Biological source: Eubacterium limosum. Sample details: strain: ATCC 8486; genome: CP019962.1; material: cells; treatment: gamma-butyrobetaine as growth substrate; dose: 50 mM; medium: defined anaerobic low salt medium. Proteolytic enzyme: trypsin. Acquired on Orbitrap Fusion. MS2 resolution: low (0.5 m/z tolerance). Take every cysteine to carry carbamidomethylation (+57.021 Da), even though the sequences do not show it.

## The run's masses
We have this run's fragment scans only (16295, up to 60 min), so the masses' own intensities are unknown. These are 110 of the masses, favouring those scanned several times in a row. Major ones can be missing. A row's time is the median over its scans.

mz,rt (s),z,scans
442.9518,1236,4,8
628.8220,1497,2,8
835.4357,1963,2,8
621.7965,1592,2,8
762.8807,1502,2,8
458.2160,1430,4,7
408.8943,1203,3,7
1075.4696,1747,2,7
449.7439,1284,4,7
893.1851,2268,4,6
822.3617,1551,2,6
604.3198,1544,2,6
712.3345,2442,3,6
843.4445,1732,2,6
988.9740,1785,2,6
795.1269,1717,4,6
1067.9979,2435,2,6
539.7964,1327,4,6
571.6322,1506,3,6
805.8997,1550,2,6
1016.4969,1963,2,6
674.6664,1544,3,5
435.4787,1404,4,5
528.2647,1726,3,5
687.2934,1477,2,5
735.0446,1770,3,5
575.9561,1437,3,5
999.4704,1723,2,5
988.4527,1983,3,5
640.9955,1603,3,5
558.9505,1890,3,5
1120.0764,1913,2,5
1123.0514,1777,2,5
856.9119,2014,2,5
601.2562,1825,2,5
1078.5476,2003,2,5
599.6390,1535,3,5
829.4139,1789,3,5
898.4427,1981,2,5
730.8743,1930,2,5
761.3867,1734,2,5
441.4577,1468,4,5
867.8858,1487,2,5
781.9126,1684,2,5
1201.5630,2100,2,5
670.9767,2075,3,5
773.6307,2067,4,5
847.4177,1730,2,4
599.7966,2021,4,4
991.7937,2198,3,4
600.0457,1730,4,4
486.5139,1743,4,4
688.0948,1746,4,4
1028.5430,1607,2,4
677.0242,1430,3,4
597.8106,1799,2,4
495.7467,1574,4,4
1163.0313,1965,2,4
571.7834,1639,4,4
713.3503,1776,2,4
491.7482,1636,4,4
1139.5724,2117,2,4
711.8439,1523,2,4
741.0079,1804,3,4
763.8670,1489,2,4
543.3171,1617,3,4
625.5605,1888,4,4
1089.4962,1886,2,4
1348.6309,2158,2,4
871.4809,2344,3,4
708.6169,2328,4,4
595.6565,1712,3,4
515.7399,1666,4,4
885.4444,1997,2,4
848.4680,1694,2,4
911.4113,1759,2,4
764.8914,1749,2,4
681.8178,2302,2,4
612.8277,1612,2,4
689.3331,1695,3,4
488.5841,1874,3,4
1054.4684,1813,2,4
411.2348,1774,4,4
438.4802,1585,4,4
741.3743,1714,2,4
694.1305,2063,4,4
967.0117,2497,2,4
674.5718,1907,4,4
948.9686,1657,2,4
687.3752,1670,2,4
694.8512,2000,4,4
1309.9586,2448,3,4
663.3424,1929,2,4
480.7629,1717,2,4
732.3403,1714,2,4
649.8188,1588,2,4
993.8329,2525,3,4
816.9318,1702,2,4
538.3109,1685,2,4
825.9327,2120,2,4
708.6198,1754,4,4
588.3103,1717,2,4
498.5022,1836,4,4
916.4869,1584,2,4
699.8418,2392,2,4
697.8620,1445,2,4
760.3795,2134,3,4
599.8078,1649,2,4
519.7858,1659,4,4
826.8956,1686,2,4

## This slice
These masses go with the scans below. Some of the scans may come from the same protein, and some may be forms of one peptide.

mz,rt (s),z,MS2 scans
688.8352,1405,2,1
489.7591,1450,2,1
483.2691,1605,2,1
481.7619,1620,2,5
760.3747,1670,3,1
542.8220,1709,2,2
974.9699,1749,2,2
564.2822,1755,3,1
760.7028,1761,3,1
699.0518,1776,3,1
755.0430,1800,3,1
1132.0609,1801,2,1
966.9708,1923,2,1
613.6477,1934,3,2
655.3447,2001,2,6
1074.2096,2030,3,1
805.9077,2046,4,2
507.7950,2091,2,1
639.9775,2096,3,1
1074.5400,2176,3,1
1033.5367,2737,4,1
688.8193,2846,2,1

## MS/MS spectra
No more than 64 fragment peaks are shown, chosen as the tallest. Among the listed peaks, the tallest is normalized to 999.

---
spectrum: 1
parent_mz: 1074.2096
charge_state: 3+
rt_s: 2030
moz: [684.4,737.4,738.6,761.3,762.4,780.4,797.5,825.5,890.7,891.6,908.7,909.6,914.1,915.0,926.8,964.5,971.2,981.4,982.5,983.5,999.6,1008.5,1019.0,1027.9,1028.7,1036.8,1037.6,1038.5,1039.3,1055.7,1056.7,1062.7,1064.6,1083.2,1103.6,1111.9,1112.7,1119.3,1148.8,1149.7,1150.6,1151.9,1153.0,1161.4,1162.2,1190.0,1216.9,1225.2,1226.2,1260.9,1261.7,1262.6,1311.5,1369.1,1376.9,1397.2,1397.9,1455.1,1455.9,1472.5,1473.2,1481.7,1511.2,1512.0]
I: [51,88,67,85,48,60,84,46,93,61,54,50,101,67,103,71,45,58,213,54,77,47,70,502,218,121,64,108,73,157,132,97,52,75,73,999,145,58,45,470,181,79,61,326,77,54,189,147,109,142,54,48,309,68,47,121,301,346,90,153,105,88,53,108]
Ion assignments:
- 825.5: y7
- 914.1: y16^2+ or b18-H2O^2+
- 981.4: b10-H2O
- 982.5: b10-NH3
- 983.5: b10-NH3 isotope
- 999.6: b10
- 1027.9: b20-H2O^2+ or b20-NH3^2+
- 1036.8: b20^2+
- 1038.5: b11-H2O
- 1039.3: b11-H2O isotope
- 1083.2: y19^2+
- 1111.9: y20^2+
- 1149.7: y10
- 1150.6: y10 isotope
- 1161.4: y21^2+
- 1225.2: y22^2+
- 1260.9: y23^2+
- 1311.5: y24^2+
- 1397.2: y26^2+
- 1455.1: y27^2+
- 1481.7: b28^2+
- 1511.2: y28^2+
Call: QAIDGDTAQVGPQIAEHLNIPNISYAEDIK - near certain, 99%
From: Electron transfer flavoprotein small subunit (B2M23_01175, A0AAC9W1U6)

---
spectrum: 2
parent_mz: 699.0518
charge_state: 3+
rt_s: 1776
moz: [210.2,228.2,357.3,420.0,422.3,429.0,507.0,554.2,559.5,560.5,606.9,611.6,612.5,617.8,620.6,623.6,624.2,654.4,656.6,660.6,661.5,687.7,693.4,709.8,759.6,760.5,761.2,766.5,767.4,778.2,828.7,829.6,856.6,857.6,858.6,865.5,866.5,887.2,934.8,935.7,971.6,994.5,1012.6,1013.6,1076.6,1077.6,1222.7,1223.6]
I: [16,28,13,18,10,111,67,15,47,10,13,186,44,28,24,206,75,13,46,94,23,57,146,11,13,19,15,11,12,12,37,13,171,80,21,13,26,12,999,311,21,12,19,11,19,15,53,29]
Ion assignments:
- 228.2: b2
- 429.0: y8^2+
- 559.5: y5
- 560.5: y5 isotope
- 611.6: b11-H2O^2+
- 620.6: b11^2+
- 623.6: y17^3+
- 660.6: y6
- 661.5: y6 isotope
- 693.4: precursor-H2O^3+
- 828.7: y15^2+
- 856.6: y8
- 857.6: y8 isotope
- 866.5: b8-NH3
- 934.8: y17^2+
- 971.6: y9
- 1222.7: b11-NH3
- 1223.6: b11-NH3 isotope
Call: QVPDTNEVKLDPVTGTLIR - near certain, 99%
From: Electron transfer flavoprotein small subunit (B2M23_01175, A0AAC9W1U6)

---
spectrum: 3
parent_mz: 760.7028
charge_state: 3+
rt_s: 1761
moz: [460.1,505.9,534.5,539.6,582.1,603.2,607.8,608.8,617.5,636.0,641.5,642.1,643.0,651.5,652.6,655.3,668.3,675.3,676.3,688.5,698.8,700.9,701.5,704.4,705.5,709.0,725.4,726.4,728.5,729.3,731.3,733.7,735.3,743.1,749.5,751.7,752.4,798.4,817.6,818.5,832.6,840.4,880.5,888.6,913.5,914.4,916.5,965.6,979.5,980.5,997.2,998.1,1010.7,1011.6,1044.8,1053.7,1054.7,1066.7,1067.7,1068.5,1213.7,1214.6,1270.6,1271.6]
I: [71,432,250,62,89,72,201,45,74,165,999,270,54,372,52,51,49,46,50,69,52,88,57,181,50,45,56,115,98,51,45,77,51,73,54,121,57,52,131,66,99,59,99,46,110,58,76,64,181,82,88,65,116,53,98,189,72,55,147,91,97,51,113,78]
Ion assignments:
- 505.9: y9^2+
- 607.8: b12^2+ or y11^2+
- 617.5: y5
- 636.0: b13^2+
- 641.5: y18^3+
- 651.5: y12^2+
- 688.5: y6
- 700.9: y13^2+
- 798.4: y7-H2O
- 832.6: b17^2+
- 880.5: b9
- 913.5: y8
- 914.4: y8 isotope
- 979.5: b10
- 980.5: b10 isotope
- 997.2: b20^2+
- 1010.7: y9
- 1011.6: y9 isotope
- 1044.8: b21-H2O^2+
- 1053.7: b21^2+
- 1066.7: b11
- 1067.7: y10
- 1068.5: y10 isotope
- 1213.7: b12
- 1270.6: b13
- 1271.6: b13 isotope
Call: DAN(deam)GAHITVVSM(ox)GPPQADDVLR - likely, 75%
From: Electron transfer flavoprotein small subunit (B2M23_01175, A0AAC9W1U6), if the peptide is right

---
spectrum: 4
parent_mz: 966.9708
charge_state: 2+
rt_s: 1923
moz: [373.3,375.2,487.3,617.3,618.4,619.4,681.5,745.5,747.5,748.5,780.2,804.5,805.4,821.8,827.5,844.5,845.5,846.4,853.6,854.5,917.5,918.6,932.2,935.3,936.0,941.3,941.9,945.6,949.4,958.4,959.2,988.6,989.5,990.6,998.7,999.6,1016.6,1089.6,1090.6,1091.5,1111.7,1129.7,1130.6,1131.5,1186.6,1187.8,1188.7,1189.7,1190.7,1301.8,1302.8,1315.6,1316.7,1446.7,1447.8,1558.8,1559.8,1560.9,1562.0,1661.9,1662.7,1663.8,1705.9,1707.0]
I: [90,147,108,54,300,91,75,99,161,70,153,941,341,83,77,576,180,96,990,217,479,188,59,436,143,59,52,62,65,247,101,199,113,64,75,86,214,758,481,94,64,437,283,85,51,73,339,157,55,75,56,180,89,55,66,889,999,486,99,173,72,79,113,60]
Ion assignments:
- 373.3: y3
- 375.2: b3
- 487.3: y4
- 618.4: y5
- 619.4: y5 isotope
- 745.5: b6
- 747.5: y6
- 748.5: y6 isotope
- 780.2: y14^2+
- 804.5: y7
- 805.4: y7 isotope
- 827.5: b7-NH3
- 844.5: b7
- 845.5: b7 isotope
- 853.6: y15^2+
- 917.5: y8
- 918.6: y8 isotope
- 945.6: b8
- 958.4: precursor-H2O^2+
- 988.6: y9
- 989.5: y9 isotope
- 998.7: b9-H2O
- 999.6: b9-NH3
- 1016.6: b9
- 1089.6: y10
- 1090.6: y10 isotope
- 1111.7: b10-H2O
- 1129.7: b10
- 1130.6: b10 isotope
- 1186.6: b11
- 1188.7: y11
- 1189.7: y11 isotope
- 1301.8: y12
- 1302.8: y12 isotope
- 1315.6: b12
- 1316.7: b12 isotope
- 1446.7: b13
- 1558.8: y14
- 1559.8: y14 isotope
- 1661.9: b15
- 1662.7: b15 isotope
- 1705.9: y15
- 1707.0: y15 isotope
Call: VQM(ox)PCLVTALGEMNTPR - near certain, 99%
From: Electron transfer flavoprotein small subunit (B2M23_01175, A0AAC9W1U6)

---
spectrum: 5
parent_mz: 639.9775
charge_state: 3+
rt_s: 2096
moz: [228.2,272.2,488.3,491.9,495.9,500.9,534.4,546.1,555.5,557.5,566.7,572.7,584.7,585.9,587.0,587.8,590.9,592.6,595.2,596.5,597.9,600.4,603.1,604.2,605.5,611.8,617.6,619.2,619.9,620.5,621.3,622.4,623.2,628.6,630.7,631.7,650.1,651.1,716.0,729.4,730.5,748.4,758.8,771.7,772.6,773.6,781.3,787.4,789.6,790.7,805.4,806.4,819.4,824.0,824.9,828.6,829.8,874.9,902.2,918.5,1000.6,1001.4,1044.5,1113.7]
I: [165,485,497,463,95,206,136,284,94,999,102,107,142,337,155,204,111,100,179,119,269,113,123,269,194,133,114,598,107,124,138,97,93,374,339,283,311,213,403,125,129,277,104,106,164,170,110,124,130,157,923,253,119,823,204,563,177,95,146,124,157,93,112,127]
Ion assignments:
- 228.2: b2
- 272.2: y2
- 488.3: y4
- 491.9: b9-H2O^2+
- 500.9: b9^2+
- 546.1: y10^2+
- 557.5: b10^2+
- 585.9: b11^2+
- 619.2: y5
- 650.1: b12^2+
- 716.0: b13^2+
- 729.4: b6
- 748.4: y6
- 773.6: b14^2+
- 787.4: y7-H2O
- 805.4: y7
- 806.4: y7 isotope
- 824.0: b15^2+
- 828.6: b7
- 918.5: y8
- 1000.6: b9
- 1001.4: b9 isotope
- 1113.7: b10
Call: VQMPCLVTALGEMN(deam)TPR - very likely, 95%
From: Electron transfer flavoprotein small subunit (B2M23_01175, A0AAC9W1U6)

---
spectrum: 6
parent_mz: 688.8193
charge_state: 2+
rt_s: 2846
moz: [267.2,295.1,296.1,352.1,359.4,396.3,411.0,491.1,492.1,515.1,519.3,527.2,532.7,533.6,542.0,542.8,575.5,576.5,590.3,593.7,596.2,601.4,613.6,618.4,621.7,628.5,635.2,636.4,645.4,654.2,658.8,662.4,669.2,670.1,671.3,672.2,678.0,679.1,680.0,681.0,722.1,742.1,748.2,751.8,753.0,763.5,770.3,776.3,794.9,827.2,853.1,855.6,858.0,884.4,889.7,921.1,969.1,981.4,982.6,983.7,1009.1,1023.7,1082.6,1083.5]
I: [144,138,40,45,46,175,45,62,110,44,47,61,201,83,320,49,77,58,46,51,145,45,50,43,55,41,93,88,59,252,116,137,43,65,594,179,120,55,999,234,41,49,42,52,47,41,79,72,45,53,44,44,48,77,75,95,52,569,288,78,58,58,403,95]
Ion assignments:
- 267.2: a2
- 295.1: b2
- 396.3: b3
- 542.0: y10^2+
- 671.3: y5
- 672.2: y5 isotope
- 680.0: precursor-H2O^2+
- 884.4: y8
- 981.4: y9
- 982.6: y9 isotope
- 1082.6: y10
- 1083.5: y10 isotope
Call: YMTPGGVFDAYR - near certain, 99%
From: Electron transfer flavoprotein small subunit (B2M23_01175, A0AAC9W1U6)

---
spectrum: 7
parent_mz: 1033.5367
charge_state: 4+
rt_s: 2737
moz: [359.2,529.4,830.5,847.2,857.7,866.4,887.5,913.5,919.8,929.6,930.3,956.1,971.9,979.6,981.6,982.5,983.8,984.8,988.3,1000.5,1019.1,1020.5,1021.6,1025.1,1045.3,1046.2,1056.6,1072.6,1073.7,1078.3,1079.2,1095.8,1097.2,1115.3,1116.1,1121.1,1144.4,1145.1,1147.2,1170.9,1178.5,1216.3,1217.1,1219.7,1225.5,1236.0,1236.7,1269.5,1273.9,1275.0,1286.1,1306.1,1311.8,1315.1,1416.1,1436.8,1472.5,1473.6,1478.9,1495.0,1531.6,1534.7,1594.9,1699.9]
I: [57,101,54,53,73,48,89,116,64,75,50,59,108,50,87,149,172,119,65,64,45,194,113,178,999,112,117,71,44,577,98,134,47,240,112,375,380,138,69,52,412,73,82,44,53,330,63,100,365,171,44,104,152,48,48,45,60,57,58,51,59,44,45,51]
Ion assignments:
- 359.2: y3
- 529.4: y5
- 830.5: y8
- 866.4: b17^2+
- 913.5: y25^3+
- 929.6: y9
- 981.6: b10-H2O
- 982.5: b10-NH3 or y18^2+
- 1045.3: y29^3+
- 1056.6: b11
- 1078.3: y30^3+ or y20-H2O^2+
- 1121.1: y31^3+
- 1170.9: y11
- 1269.5: y23^2+
- 1273.9: y36^3+
- 1594.9: b16
Call: QAIDGDTAQVGPQIAEHLNIPNISYAEDIKVEGDAVIVK - near certain, 98%
From: Electron transfer flavoprotein small subunit (B2M23_01175, A0AAC9W1U6)

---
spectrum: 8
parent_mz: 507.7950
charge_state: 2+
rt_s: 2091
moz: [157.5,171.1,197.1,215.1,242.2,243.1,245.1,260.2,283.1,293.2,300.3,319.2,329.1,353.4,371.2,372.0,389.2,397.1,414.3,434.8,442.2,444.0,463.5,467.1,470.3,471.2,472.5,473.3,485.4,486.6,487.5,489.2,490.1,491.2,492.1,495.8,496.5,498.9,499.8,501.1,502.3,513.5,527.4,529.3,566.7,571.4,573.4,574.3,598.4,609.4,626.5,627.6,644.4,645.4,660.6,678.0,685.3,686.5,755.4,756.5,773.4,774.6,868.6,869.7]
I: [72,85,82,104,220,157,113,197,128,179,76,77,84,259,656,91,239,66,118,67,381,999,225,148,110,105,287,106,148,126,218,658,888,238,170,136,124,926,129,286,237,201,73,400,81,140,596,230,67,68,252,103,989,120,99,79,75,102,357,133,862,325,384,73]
Ion assignments:
- 242.2: b3
- 260.2: y2
- 371.2: b4
- 372.0: b4 isotope
- 389.2: y3
- 442.2: b5
- 444.0: y8^2+
- 472.5: y9^2+
- 498.9: precursor-H2O^2+
- 573.4: y5
- 574.3: y5 isotope
- 598.4: a7
- 609.4: b7-NH3
- 644.4: y6
- 645.4: y6 isotope
- 755.4: b8
- 756.5: b8 isotope
- 773.4: y7
- 868.6: b9
- 869.7: b9 isotope
Call: AGLEAALELK - near certain, 99%
From: Electron transfer flavoprotein small subunit (B2M23_01175, A0AAC9W1U6)

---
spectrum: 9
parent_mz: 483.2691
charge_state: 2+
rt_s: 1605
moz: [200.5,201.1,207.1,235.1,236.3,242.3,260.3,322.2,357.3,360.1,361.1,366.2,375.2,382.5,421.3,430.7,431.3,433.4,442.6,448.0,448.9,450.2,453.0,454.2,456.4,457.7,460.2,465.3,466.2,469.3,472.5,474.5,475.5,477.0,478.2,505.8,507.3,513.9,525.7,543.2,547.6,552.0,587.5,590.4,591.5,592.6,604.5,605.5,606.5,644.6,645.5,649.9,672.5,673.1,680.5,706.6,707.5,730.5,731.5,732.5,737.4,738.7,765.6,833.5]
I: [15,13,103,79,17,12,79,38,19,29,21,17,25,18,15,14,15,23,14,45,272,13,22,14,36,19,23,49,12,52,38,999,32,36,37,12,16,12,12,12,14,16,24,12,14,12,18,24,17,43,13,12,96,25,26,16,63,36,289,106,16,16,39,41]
Ion assignments:
- 207.1: a2
- 235.1: b2
- 260.3: y2
- 322.2: b3
- 375.2: y3
- 448.0: y8^2+
- 460.2: b5-H2O
- 474.5: precursor-H2O^2+
- 478.2: b5
- 587.5: y5
- 644.6: y6
- 645.5: y6 isotope
- 731.5: y7
- 732.5: y7 isotope
Call: AYSGVIDLK - near certain, 99%
From: DUF881 domain-containing protein (B2M23_19250, A0AAC9W4W1)

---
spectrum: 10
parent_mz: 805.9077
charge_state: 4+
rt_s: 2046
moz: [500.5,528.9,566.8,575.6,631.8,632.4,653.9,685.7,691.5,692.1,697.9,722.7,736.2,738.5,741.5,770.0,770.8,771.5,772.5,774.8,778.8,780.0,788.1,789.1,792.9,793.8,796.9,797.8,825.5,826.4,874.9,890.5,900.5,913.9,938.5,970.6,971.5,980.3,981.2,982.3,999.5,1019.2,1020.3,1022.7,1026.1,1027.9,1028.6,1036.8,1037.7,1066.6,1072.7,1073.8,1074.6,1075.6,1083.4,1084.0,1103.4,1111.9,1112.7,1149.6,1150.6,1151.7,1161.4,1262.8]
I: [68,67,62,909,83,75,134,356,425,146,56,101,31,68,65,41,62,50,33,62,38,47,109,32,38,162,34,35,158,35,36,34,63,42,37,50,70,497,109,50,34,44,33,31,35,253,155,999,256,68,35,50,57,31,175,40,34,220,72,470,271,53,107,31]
Same neutral mass as scan 1, in a different charge state and at about the same time. Recurring here: scan 1's b10, b20^2+, y7, y10, y19^2+, y20^2+ and y21^2+.
Ion assignments:
- 575.6: y5 or y10^2+
- 631.8: y11^2+
- 722.7: y19^3+
- 738.5: y6
- 825.5: y7
- 826.4: y7 isotope
- 900.5: b9
- 938.5: y8
- 980.3: b19^2+
- 999.5: b10
- 1027.9: b20-H2O^2+
- 1036.8: b20^2+
- 1083.4: y19^2+
- 1111.9: y20^2+
- 1149.6: y10
- 1150.6: y10 isotope
- 1161.4: y21^2+
- 1262.8: y11
Call: QAIDGDTAQVGPQIAEHLNIPNISYAEDIK - very likely, 90%
From: Electron transfer flavoprotein small subunit (B2M23_01175, A0AAC9W1U6)

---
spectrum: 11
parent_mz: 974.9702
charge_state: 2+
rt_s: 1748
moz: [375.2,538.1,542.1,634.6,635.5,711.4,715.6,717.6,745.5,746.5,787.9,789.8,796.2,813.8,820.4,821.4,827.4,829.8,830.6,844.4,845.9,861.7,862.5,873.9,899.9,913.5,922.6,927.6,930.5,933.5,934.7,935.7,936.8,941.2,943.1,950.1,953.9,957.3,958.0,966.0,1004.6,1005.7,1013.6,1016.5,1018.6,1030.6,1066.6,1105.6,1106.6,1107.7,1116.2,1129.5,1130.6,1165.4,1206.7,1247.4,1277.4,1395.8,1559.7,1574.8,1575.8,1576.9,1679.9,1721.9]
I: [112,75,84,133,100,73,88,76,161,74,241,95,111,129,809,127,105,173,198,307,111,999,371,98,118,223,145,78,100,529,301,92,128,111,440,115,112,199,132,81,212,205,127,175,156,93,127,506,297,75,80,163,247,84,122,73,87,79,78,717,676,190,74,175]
Relative to scan 4, the neutral mass is about 16.00 Da heavier. Recurring here: that scan's b3, b6, b7, b9 and b10. Moved by the same mass: scan 4's y7 to 820.4, y8 to 933.5, y9 to 1004.6, y10 to 1105.6, y14 to 1574.8.
Ion assignments:
- 375.2: b3
- 717.6: a6
- 745.5: b6
- 746.5: b6 isotope
- 787.9: y14^2+
- 820.4: y7
- 821.4: y7 isotope
- 827.4: b7-NH3
- 844.4: b7
- 861.7: y15^2+
- 927.6: b8-H2O
- 933.5: y8
- 966.0: precursor-H2O^2+
- 1004.6: y9
- 1016.5: b9
- 1105.6: y10
- 1106.6: y10 isotope
- 1129.5: b10
- 1559.7: b14-NH3
- 1574.8: y14
- 1575.8: y14 isotope
- 1721.9: y15
Call: VQM(ox)PCLVTALGEM(ox)NTPR - near certain, 99%
From: Electron transfer flavoprotein small subunit (B2M23_01175, A0AAC9W1U6)

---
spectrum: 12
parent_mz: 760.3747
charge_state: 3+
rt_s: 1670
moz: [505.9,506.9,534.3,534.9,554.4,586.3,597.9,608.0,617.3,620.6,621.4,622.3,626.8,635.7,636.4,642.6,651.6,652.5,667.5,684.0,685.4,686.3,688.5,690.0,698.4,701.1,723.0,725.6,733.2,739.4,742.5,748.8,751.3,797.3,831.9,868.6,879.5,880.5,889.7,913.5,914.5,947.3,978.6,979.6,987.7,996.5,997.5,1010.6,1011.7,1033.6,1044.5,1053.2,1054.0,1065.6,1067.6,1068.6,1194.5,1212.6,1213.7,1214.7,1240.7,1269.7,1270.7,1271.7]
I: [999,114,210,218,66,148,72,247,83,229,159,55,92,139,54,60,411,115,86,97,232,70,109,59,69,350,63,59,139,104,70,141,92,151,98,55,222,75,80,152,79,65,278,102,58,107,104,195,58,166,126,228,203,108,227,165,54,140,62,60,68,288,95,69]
Ion assignments:
- 505.9: y9^2+
- 597.9: b12-H2O^2+
- 608.0: y11^2+
- 617.3: y5
- 651.6: y12^2+
- 684.0: b14^2+
- 688.5: y6
- 701.1: y13^2+
- 831.9: b17^2+
- 879.5: b9
- 889.7: b18^2+
- 913.5: y8
- 914.5: y8 isotope
- 947.3: b19^2+
- 978.6: b10
- 979.6: b10 isotope
- 987.7: b20-H2O^2+
- 996.5: b20^2+
- 1010.6: y9
- 1011.7: y9 isotope
- 1053.2: b21^2+
- 1065.6: b11
- 1067.6: y10
- 1068.6: y10 isotope
- 1194.5: b12-H2O
- 1212.6: b12
- 1213.7: b12 isotope
- 1269.7: b13
- 1270.7: b13 isotope
Call: DANGAHITVVSM(ox)GPPQADDVLR - near certain, 99%
From: Electron transfer flavoprotein small subunit (B2M23_01175, A0AAC9W1U6)

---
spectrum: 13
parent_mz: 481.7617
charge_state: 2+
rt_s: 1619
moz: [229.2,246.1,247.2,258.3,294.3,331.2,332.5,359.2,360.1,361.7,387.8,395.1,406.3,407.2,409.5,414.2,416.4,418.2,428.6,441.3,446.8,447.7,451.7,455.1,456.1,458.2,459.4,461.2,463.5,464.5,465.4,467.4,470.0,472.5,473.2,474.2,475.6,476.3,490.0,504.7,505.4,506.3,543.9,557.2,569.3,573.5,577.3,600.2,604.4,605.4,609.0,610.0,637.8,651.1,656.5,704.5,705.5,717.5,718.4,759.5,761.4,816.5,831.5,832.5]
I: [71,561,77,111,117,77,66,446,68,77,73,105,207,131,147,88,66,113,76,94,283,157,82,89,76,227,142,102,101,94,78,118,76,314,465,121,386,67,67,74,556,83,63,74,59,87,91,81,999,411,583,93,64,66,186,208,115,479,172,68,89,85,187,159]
Ion assignments:
- 246.1: b2 or y2
- 331.2: a3
- 359.2: b3
- 360.1: b3 isotope
- 406.3: y3
- 416.4: y7^2+
- 441.3: b4-NH3
- 458.2: b4
- 473.2: precursor-H2O^2+
- 505.4: y4
- 506.3: y4 isotope
- 557.2: b5
- 604.4: y5
- 605.4: y5 isotope
- 717.5: y6
- 718.4: y6 isotope
- 816.5: b7
- 831.5: y7
Call: MNIVVCVK - near certain, 99%
From: Electron transfer flavoprotein small subunit (B2M23_01175, A0AAC9W1U6)

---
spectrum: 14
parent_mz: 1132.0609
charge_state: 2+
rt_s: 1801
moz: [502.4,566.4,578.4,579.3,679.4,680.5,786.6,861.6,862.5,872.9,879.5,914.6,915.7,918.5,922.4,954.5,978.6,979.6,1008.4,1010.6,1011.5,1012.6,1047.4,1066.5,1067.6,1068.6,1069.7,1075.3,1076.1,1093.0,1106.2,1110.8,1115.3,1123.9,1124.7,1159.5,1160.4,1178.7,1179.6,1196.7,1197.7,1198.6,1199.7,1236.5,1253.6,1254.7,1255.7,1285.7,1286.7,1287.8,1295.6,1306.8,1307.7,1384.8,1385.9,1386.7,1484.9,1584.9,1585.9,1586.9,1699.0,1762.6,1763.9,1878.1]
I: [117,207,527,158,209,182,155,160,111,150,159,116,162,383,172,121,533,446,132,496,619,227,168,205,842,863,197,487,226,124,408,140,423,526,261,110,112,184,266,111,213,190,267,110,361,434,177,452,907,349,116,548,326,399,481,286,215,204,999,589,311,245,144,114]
Compared with scan 12, this peptide measures about 16.00 Da lighter. Shared peaks include that scan's b9, b10, y9 and y10. Moved by the same mass: scan 12's b12 to 1196.7, b13 to 1253.6.
Ion assignments:
- 502.4: y4
- 566.4: b6
- 679.4: b7
- 861.6: b9-H2O
- 879.5: b9
- 978.6: b10
- 1010.6: y9
- 1067.6: y10
- 1178.7: b12-H2O
- 1179.6: b12-NH3
- 1196.7: b12
- 1198.6: y11
- 1236.5: b13-NH3
- 1253.6: b13
- 1285.7: y12
- 1384.8: y13
- 1584.9: y15
Call: DANGAHITVVSMGPPQADDVLR - very likely, 90%
From: Electron transfer flavoprotein small subunit (B2M23_01175, A0AAC9W1U6)

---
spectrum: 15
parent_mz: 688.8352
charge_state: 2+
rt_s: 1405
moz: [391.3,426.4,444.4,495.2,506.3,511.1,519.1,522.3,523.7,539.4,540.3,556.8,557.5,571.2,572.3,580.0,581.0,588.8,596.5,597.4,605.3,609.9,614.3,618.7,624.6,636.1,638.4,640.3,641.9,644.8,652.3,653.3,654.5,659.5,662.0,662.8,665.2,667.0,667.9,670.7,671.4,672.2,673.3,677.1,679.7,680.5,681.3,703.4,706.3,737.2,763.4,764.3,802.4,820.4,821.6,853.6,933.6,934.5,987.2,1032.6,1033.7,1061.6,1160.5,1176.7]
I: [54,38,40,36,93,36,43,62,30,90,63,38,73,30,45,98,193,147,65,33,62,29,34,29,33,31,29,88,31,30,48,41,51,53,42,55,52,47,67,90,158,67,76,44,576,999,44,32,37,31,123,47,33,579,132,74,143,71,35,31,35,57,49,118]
Ion assignments:
- 391.3: y3
- 426.4: b4-H2O
- 444.4: b4
- 506.3: y4
- 539.4: b5-H2O
- 557.5: b5
- 580.0: y11-H2O^2+
- 588.8: y11^2+
- 596.5: b6-H2O
- 605.3: y5
- 614.3: b6
- 638.4: y12^2+
- 654.5: b7-NH3
- 671.4: b7
- 679.7: precursor-H2O^2+
- 763.4: y7
- 764.3: y7 isotope
- 802.4: y8-H2O
- 820.4: y8
- 821.6: y8 isotope
- 933.6: y9
- 934.5: y9 isotope
- 1061.6: y10
- 1176.7: y11
Call: TVDQLGGTVDSER - near certain, 99%
From: DUF881 domain-containing protein (B2M23_19250, A0AAC9W4W1)

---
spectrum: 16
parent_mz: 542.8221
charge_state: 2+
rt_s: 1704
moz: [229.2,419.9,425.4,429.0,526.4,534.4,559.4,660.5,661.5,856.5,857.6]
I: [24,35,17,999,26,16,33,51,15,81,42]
Against scan 2, this peptide measures about 1010.50 Da lighter. The peaks in common include that scan's y5, y6, y8 and y8^2+.
Ion assignments:
- 229.2: b2
- 419.9: y8-H2O^2+
- 429.0: y8^2+
- 526.4: b5
- 559.4: y5
- 660.5: y6
- 661.5: y6 isotope
- 856.5: y8
- 857.6: y8 isotope
Call: LDPVTGTLIR - very likely, 90%
From: Electron transfer flavoprotein small subunit (B2M23_01175, A0AAC9W1U6)

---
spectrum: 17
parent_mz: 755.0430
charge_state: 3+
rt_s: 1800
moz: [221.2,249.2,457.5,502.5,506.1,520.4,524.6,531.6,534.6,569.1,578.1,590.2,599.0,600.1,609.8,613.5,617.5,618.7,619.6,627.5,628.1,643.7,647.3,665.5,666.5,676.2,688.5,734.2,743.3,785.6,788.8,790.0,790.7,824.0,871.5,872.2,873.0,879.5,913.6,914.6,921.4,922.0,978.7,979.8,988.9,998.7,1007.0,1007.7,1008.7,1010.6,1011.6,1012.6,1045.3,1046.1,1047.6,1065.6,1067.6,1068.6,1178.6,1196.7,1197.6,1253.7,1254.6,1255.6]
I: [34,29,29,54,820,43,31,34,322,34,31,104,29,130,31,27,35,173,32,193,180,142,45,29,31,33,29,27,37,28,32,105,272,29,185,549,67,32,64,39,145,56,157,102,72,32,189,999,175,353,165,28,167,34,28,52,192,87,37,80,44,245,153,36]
Same neutral mass as scan 14, at another charge and at about the same time. Shared peaks include scan 14's b9, b10, b12, b13, y4, y9 and y10.
Ion assignments:
- 457.5: y8^2+
- 502.5: y4
- 506.1: y9^2+
- 534.6: y10^2+
- 590.2: b12-H2O^2+ or b12-NH3^2+
- 599.0: b12^2+
- 600.1: y11^2+
- 617.5: y5
- 627.5: b13^2+
- 643.7: y12^2+
- 688.5: y6
- 824.0: b17^2+
- 879.5: b9
- 913.6: y8
- 914.6: y8 isotope
- 978.7: b10
- 979.8: b10 isotope
- 1010.6: y9
- 1011.6: y9 isotope
- 1045.3: b21^2+
- 1047.6: b11-H2O
- 1065.6: b11
- 1067.6: y10
- 1068.6: y10 isotope
- 1178.6: b12-H2O
- 1196.7: b12
- 1197.6: b12 isotope
- 1253.7: b13
- 1254.6: b13 isotope
Call: DANGAHITVVSMGPPQADDVLR - near certain, 99%
From: Electron transfer flavoprotein small subunit (B2M23_01175, A0AAC9W1U6)

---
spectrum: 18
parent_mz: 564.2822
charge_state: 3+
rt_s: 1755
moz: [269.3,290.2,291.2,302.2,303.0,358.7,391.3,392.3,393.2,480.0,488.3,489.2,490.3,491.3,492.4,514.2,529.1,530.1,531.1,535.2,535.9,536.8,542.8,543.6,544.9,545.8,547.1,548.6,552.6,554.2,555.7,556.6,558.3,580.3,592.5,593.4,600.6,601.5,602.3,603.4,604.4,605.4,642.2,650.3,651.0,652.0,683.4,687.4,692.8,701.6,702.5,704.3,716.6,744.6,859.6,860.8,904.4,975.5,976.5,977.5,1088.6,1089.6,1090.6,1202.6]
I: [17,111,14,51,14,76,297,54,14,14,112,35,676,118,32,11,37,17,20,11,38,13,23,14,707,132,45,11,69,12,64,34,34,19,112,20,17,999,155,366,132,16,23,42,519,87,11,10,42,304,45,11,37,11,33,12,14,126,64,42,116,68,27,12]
Ion assignments:
- 290.2: y2
- 302.2: y5^2+
- 358.7: y6^2+
- 391.3: y3
- 392.3: y3 isotope
- 488.3: b10^2+
- 490.3: y4
- 491.3: y4 isotope
- 535.9: b11-H2O^2+
- 544.9: b11^2+
- 592.5: b12-H2O^2+
- 601.5: b12^2+
- 603.4: y5
- 604.4: y5 isotope
- 651.0: b13^2+
- 701.6: b14^2+
- 716.6: y6
- 904.4: b9
- 975.5: b10
- 976.5: b10 isotope
- 1088.6: b11
- 1089.6: b11 isotope
Call: EALAM(ox)GADEAILVTDR - very likely, 90%
From: Electron transfer flavoprotein small subunit (B2M23_01175, A0AAC9W1U6)

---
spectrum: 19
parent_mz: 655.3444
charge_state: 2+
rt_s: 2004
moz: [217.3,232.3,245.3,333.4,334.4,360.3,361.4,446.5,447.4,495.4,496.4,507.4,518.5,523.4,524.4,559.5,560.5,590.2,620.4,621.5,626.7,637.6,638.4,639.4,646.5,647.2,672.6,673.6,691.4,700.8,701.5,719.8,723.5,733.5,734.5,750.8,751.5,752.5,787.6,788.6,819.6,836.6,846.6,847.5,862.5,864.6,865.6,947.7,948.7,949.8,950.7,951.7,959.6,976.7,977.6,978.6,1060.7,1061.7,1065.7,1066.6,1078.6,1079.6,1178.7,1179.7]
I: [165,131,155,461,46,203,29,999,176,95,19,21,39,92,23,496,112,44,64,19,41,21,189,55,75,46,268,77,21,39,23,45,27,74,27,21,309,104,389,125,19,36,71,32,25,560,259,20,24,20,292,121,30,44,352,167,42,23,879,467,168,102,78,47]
Ion assignments:
- 217.3: a2
- 232.3: y2
- 245.3: b2
- 333.4: y3
- 360.3: b3
- 361.4: b3 isotope
- 446.5: y4
- 447.4: y4 isotope
- 495.4: a4
- 523.4: b4
- 524.4: b4 isotope
- 559.5: y5
- 560.5: y5 isotope
- 590.2: y10^2+
- 620.4: b5-H2O
- 621.5: b5-H2O isotope
- 638.4: b5
- 639.4: b5 isotope
- 646.5: precursor-H2O^2+
- 672.6: y6
- 673.6: y6 isotope
- 723.5: a6
- 733.5: b6-H2O
- 751.5: b6
- 752.5: b6 isotope
- 787.6: y7
- 788.6: y7 isotope
- 836.6: a7
- 846.6: b7-H2O
- 847.5: b7-H2O isotope
- 864.6: b7
- 865.6: b7 isotope
- 950.7: y8
- 951.7: y8 isotope
- 959.6: b8-H2O
- 977.6: b8
- 978.6: b8 isotope
- 1060.7: b9-H2O
- 1061.7: b9-H2O isotope
- 1065.7: y9
- 1066.6: y9 isotope
- 1078.6: b9
- 1079.6: b9 isotope
- 1178.7: y10
- 1179.7: y10 isotope
Call: MLDYDLIITGR - near certain, 99%
From: Electron transfer flavoprotein small subunit (B2M23_01175, A0AAC9W1U6)

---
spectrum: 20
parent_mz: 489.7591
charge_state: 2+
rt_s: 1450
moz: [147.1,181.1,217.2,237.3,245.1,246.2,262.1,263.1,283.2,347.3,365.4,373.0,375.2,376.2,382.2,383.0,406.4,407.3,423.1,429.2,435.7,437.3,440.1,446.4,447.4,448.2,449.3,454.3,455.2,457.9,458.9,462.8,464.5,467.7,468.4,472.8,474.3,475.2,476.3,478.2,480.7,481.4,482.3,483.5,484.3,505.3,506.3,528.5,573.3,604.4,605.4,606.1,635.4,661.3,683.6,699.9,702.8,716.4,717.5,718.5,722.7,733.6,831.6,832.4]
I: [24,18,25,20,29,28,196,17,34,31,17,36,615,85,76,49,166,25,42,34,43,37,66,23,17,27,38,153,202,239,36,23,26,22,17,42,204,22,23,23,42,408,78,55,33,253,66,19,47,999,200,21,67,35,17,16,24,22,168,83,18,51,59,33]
Compared with scan 13, this peptide measures about 15.99 Da heavier. Shared peaks include scan 13's y3, y4, y5, y6 and y7. Moved by the same mass: that scan's b3 to 375.2, b4 to 474.3, b5 to 573.3, b7 to 832.4.
Ion assignments:
- 147.1: y1
- 245.1: b2-NH3
- 246.2: y2
- 262.1: b2
- 347.3: a3
- 375.2: b3
- 376.2: b3 isotope
- 406.4: y3
- 407.3: y3 isotope
- 474.3: b4
- 475.2: b4 isotope
- 505.3: y4
- 506.3: y4 isotope
- 573.3: b5
- 604.4: y5
- 605.4: y5 isotope
- 716.4: b6-NH3
- 717.5: y6
- 718.5: y6 isotope
- 831.6: y7
- 832.4: b7
Call: M(ox)NIVVCVK - near certain, 99%
From: Electron transfer flavoprotein small subunit (B2M23_01175, A0AAC9W1U6)

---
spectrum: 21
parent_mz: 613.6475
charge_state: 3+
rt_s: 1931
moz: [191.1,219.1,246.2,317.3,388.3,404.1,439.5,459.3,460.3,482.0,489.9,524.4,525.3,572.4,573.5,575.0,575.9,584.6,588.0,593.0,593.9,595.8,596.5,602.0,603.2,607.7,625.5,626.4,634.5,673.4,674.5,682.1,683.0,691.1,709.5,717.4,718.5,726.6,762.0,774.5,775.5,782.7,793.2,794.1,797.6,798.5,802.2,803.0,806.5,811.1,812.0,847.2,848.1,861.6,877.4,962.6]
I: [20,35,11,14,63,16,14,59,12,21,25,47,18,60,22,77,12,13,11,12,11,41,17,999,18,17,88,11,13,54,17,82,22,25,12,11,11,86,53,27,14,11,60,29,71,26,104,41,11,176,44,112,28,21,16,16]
Ion assignments:
- 219.1: b2
- 388.3: y4
- 459.3: y5
- 460.3: y5 isotope
- 482.0: y10^2+
- 489.9: b10^2+
- 524.4: b11-H2O^2+
- 572.4: y6
- 573.5: y6 isotope
- 575.0: b12-H2O^2+
- 625.5: b13-H2O^2+
- 673.4: y7
- 674.5: y7 isotope
- 682.1: b14-H2O^2+
- 691.1: b14^2+
- 726.6: b15^2+
- 762.0: b16^2+
- 774.5: y8
- 775.5: y8 isotope
- 797.6: b17^2+
- 802.2: y17-H2O^2+
- 811.1: y17^2+
- 847.2: b18^2+
- 861.6: y9
- 877.4: b9
- 962.6: y10
Call: AFGGADTWATSTTIAAAVK - near certain, 99%
From: Electron transfer flavoprotein small subunit (B2M23_01175, A0AAC9W1U6)

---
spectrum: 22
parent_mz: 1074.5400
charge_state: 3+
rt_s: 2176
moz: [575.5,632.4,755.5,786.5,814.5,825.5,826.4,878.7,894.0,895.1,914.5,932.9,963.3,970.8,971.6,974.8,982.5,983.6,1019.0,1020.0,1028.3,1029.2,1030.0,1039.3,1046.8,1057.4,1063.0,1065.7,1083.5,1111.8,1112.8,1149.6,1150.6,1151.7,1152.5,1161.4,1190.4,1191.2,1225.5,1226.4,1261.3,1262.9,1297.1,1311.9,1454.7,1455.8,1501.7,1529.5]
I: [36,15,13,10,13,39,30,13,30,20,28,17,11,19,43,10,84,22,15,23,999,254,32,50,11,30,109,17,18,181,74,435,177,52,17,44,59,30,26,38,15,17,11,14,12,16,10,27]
Ion assignments:
- 825.5: y7
- 982.5: b10-NH3
- 983.6: b10-NH3 isotope
- 1028.3: b20-H2O^2+
- 1111.8: y20^2+
- 1149.6: y10
- 1150.6: y10 isotope
- 1190.4: b23-H2O^2+
- 1225.5: y22^2+
- 1529.5: b29-H2O^2+
Call: QAIDGDTAQVGPQIAEHLN(deam)IPNISYAEDIK - toss-up, 40%; else QAIDGDTAQVGPQIAEHLNIPN(deam)ISYAEDIK - long shot, 35%
The fragments leave the site open.
From: Electron transfer flavoprotein small subunit (B2M23_01175, A0AAC9W1U6), if the peptide is right

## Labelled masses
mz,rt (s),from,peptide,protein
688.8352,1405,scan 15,TVDQLGGTVDSER,DUF881 domain-containing protein (A0AAC9W4W1)
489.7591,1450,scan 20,M(ox)NIVVCVK,Electron transfer flavoprotein small subunit (A0AAC9W1U6)
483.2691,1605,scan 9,AYSGVIDLK,DUF881 domain-containing protein (A0AAC9W4W1)
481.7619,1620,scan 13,MNIVVCVK,Electron transfer flavoprotein small subunit (A0AAC9W1U6)
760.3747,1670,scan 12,DANGAHITVVSM(ox)GPPQADDVLR,Electron transfer flavoprotein small subunit (A0AAC9W1U6)
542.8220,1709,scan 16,LDPVTGTLIR,Electron transfer flavoprotein small subunit (A0AAC9W1U6)
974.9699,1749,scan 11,VQM(ox)PCLVTALGEM(ox)NTPR,Electron transfer flavoprotein small subunit (A0AAC9W1U6)
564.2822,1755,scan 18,EALAM(ox)GADEAILVTDR,Electron transfer flavoprotein small subunit (A0AAC9W1U6)
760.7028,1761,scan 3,DAN(deam)GAHITVVSM(ox)GPPQADDVLR (uncertain),"Electron transfer flavoprotein small subunit (A0AAC9W1U6), if the peptide is right"
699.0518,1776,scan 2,QVPDTNEVKLDPVTGTLIR,Electron transfer flavoprotein small subunit (A0AAC9W1U6)
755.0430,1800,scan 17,DANGAHITVVSMGPPQADDVLR,Electron transfer flavoprotein small subunit (A0AAC9W1U6)
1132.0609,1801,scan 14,DANGAHITVVSMGPPQADDVLR,Electron transfer flavoprotein small subunit (A0AAC9W1U6)
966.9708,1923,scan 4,VQM(ox)PCLVTALGEMNTPR,Electron transfer flavoprotein small subunit (A0AAC9W1U6)
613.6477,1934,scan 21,AFGGADTWATSTTIAAAVK,Electron transfer flavoprotein small subunit (A0AAC9W1U6)
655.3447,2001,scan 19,MLDYDLIITGR,Electron transfer flavoprotein small subunit (A0AAC9W1U6)
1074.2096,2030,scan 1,QAIDGDTAQVGPQIAEHLNIPNISYAEDIK,Electron transfer flavoprotein small subunit (A0AAC9W1U6)
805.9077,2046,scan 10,QAIDGDTAQVGPQIAEHLNIPNISYAEDIK,Electron transfer flavoprotein small subunit (A0AAC9W1U6)
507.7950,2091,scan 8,AGLEAALELK,Electron transfer flavoprotein small subunit (A0AAC9W1U6)
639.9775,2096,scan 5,VQMPCLVTALGEMN(deam)TPR,Electron transfer flavoprotein small subunit (A0AAC9W1U6)
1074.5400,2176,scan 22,QAIDGDTAQVGPQIAEHLN(deam)IPNISYAEDIK (only a guess),"Electron transfer flavoprotein small subunit (A0AAC9W1U6), if the peptide is right"
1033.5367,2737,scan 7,QAIDGDTAQVGPQIAEHLNIPNISYAEDIKVEGDAVIVK,Electron transfer flavoprotein small subunit (A0AAC9W1U6)
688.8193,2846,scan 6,YMTPGGVFDAYR,Electron transfer flavoprotein small subunit (A0AAC9W1U6)

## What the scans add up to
- Scans 1, 2, 4, 5, 6, 7, 8, 10, 11, 12, 13, 14, 16, 17, 18, 19, 20 and 21: 12 peptides of Electron transfer flavoprotein small subunit (B2M23_01175, A0AAC9W1U6). These scans cover residues 1-27, 40-156 and 168-196 of its 260 residues. Scans 3 and 22 may belong here too.
- Scans 9 and 15: 2 peptides of DUF881 domain-containing protein (B2M23_19250, A0AAC9W4W1). These scans cover residues 26-38 and 218-226 of its 238 residues.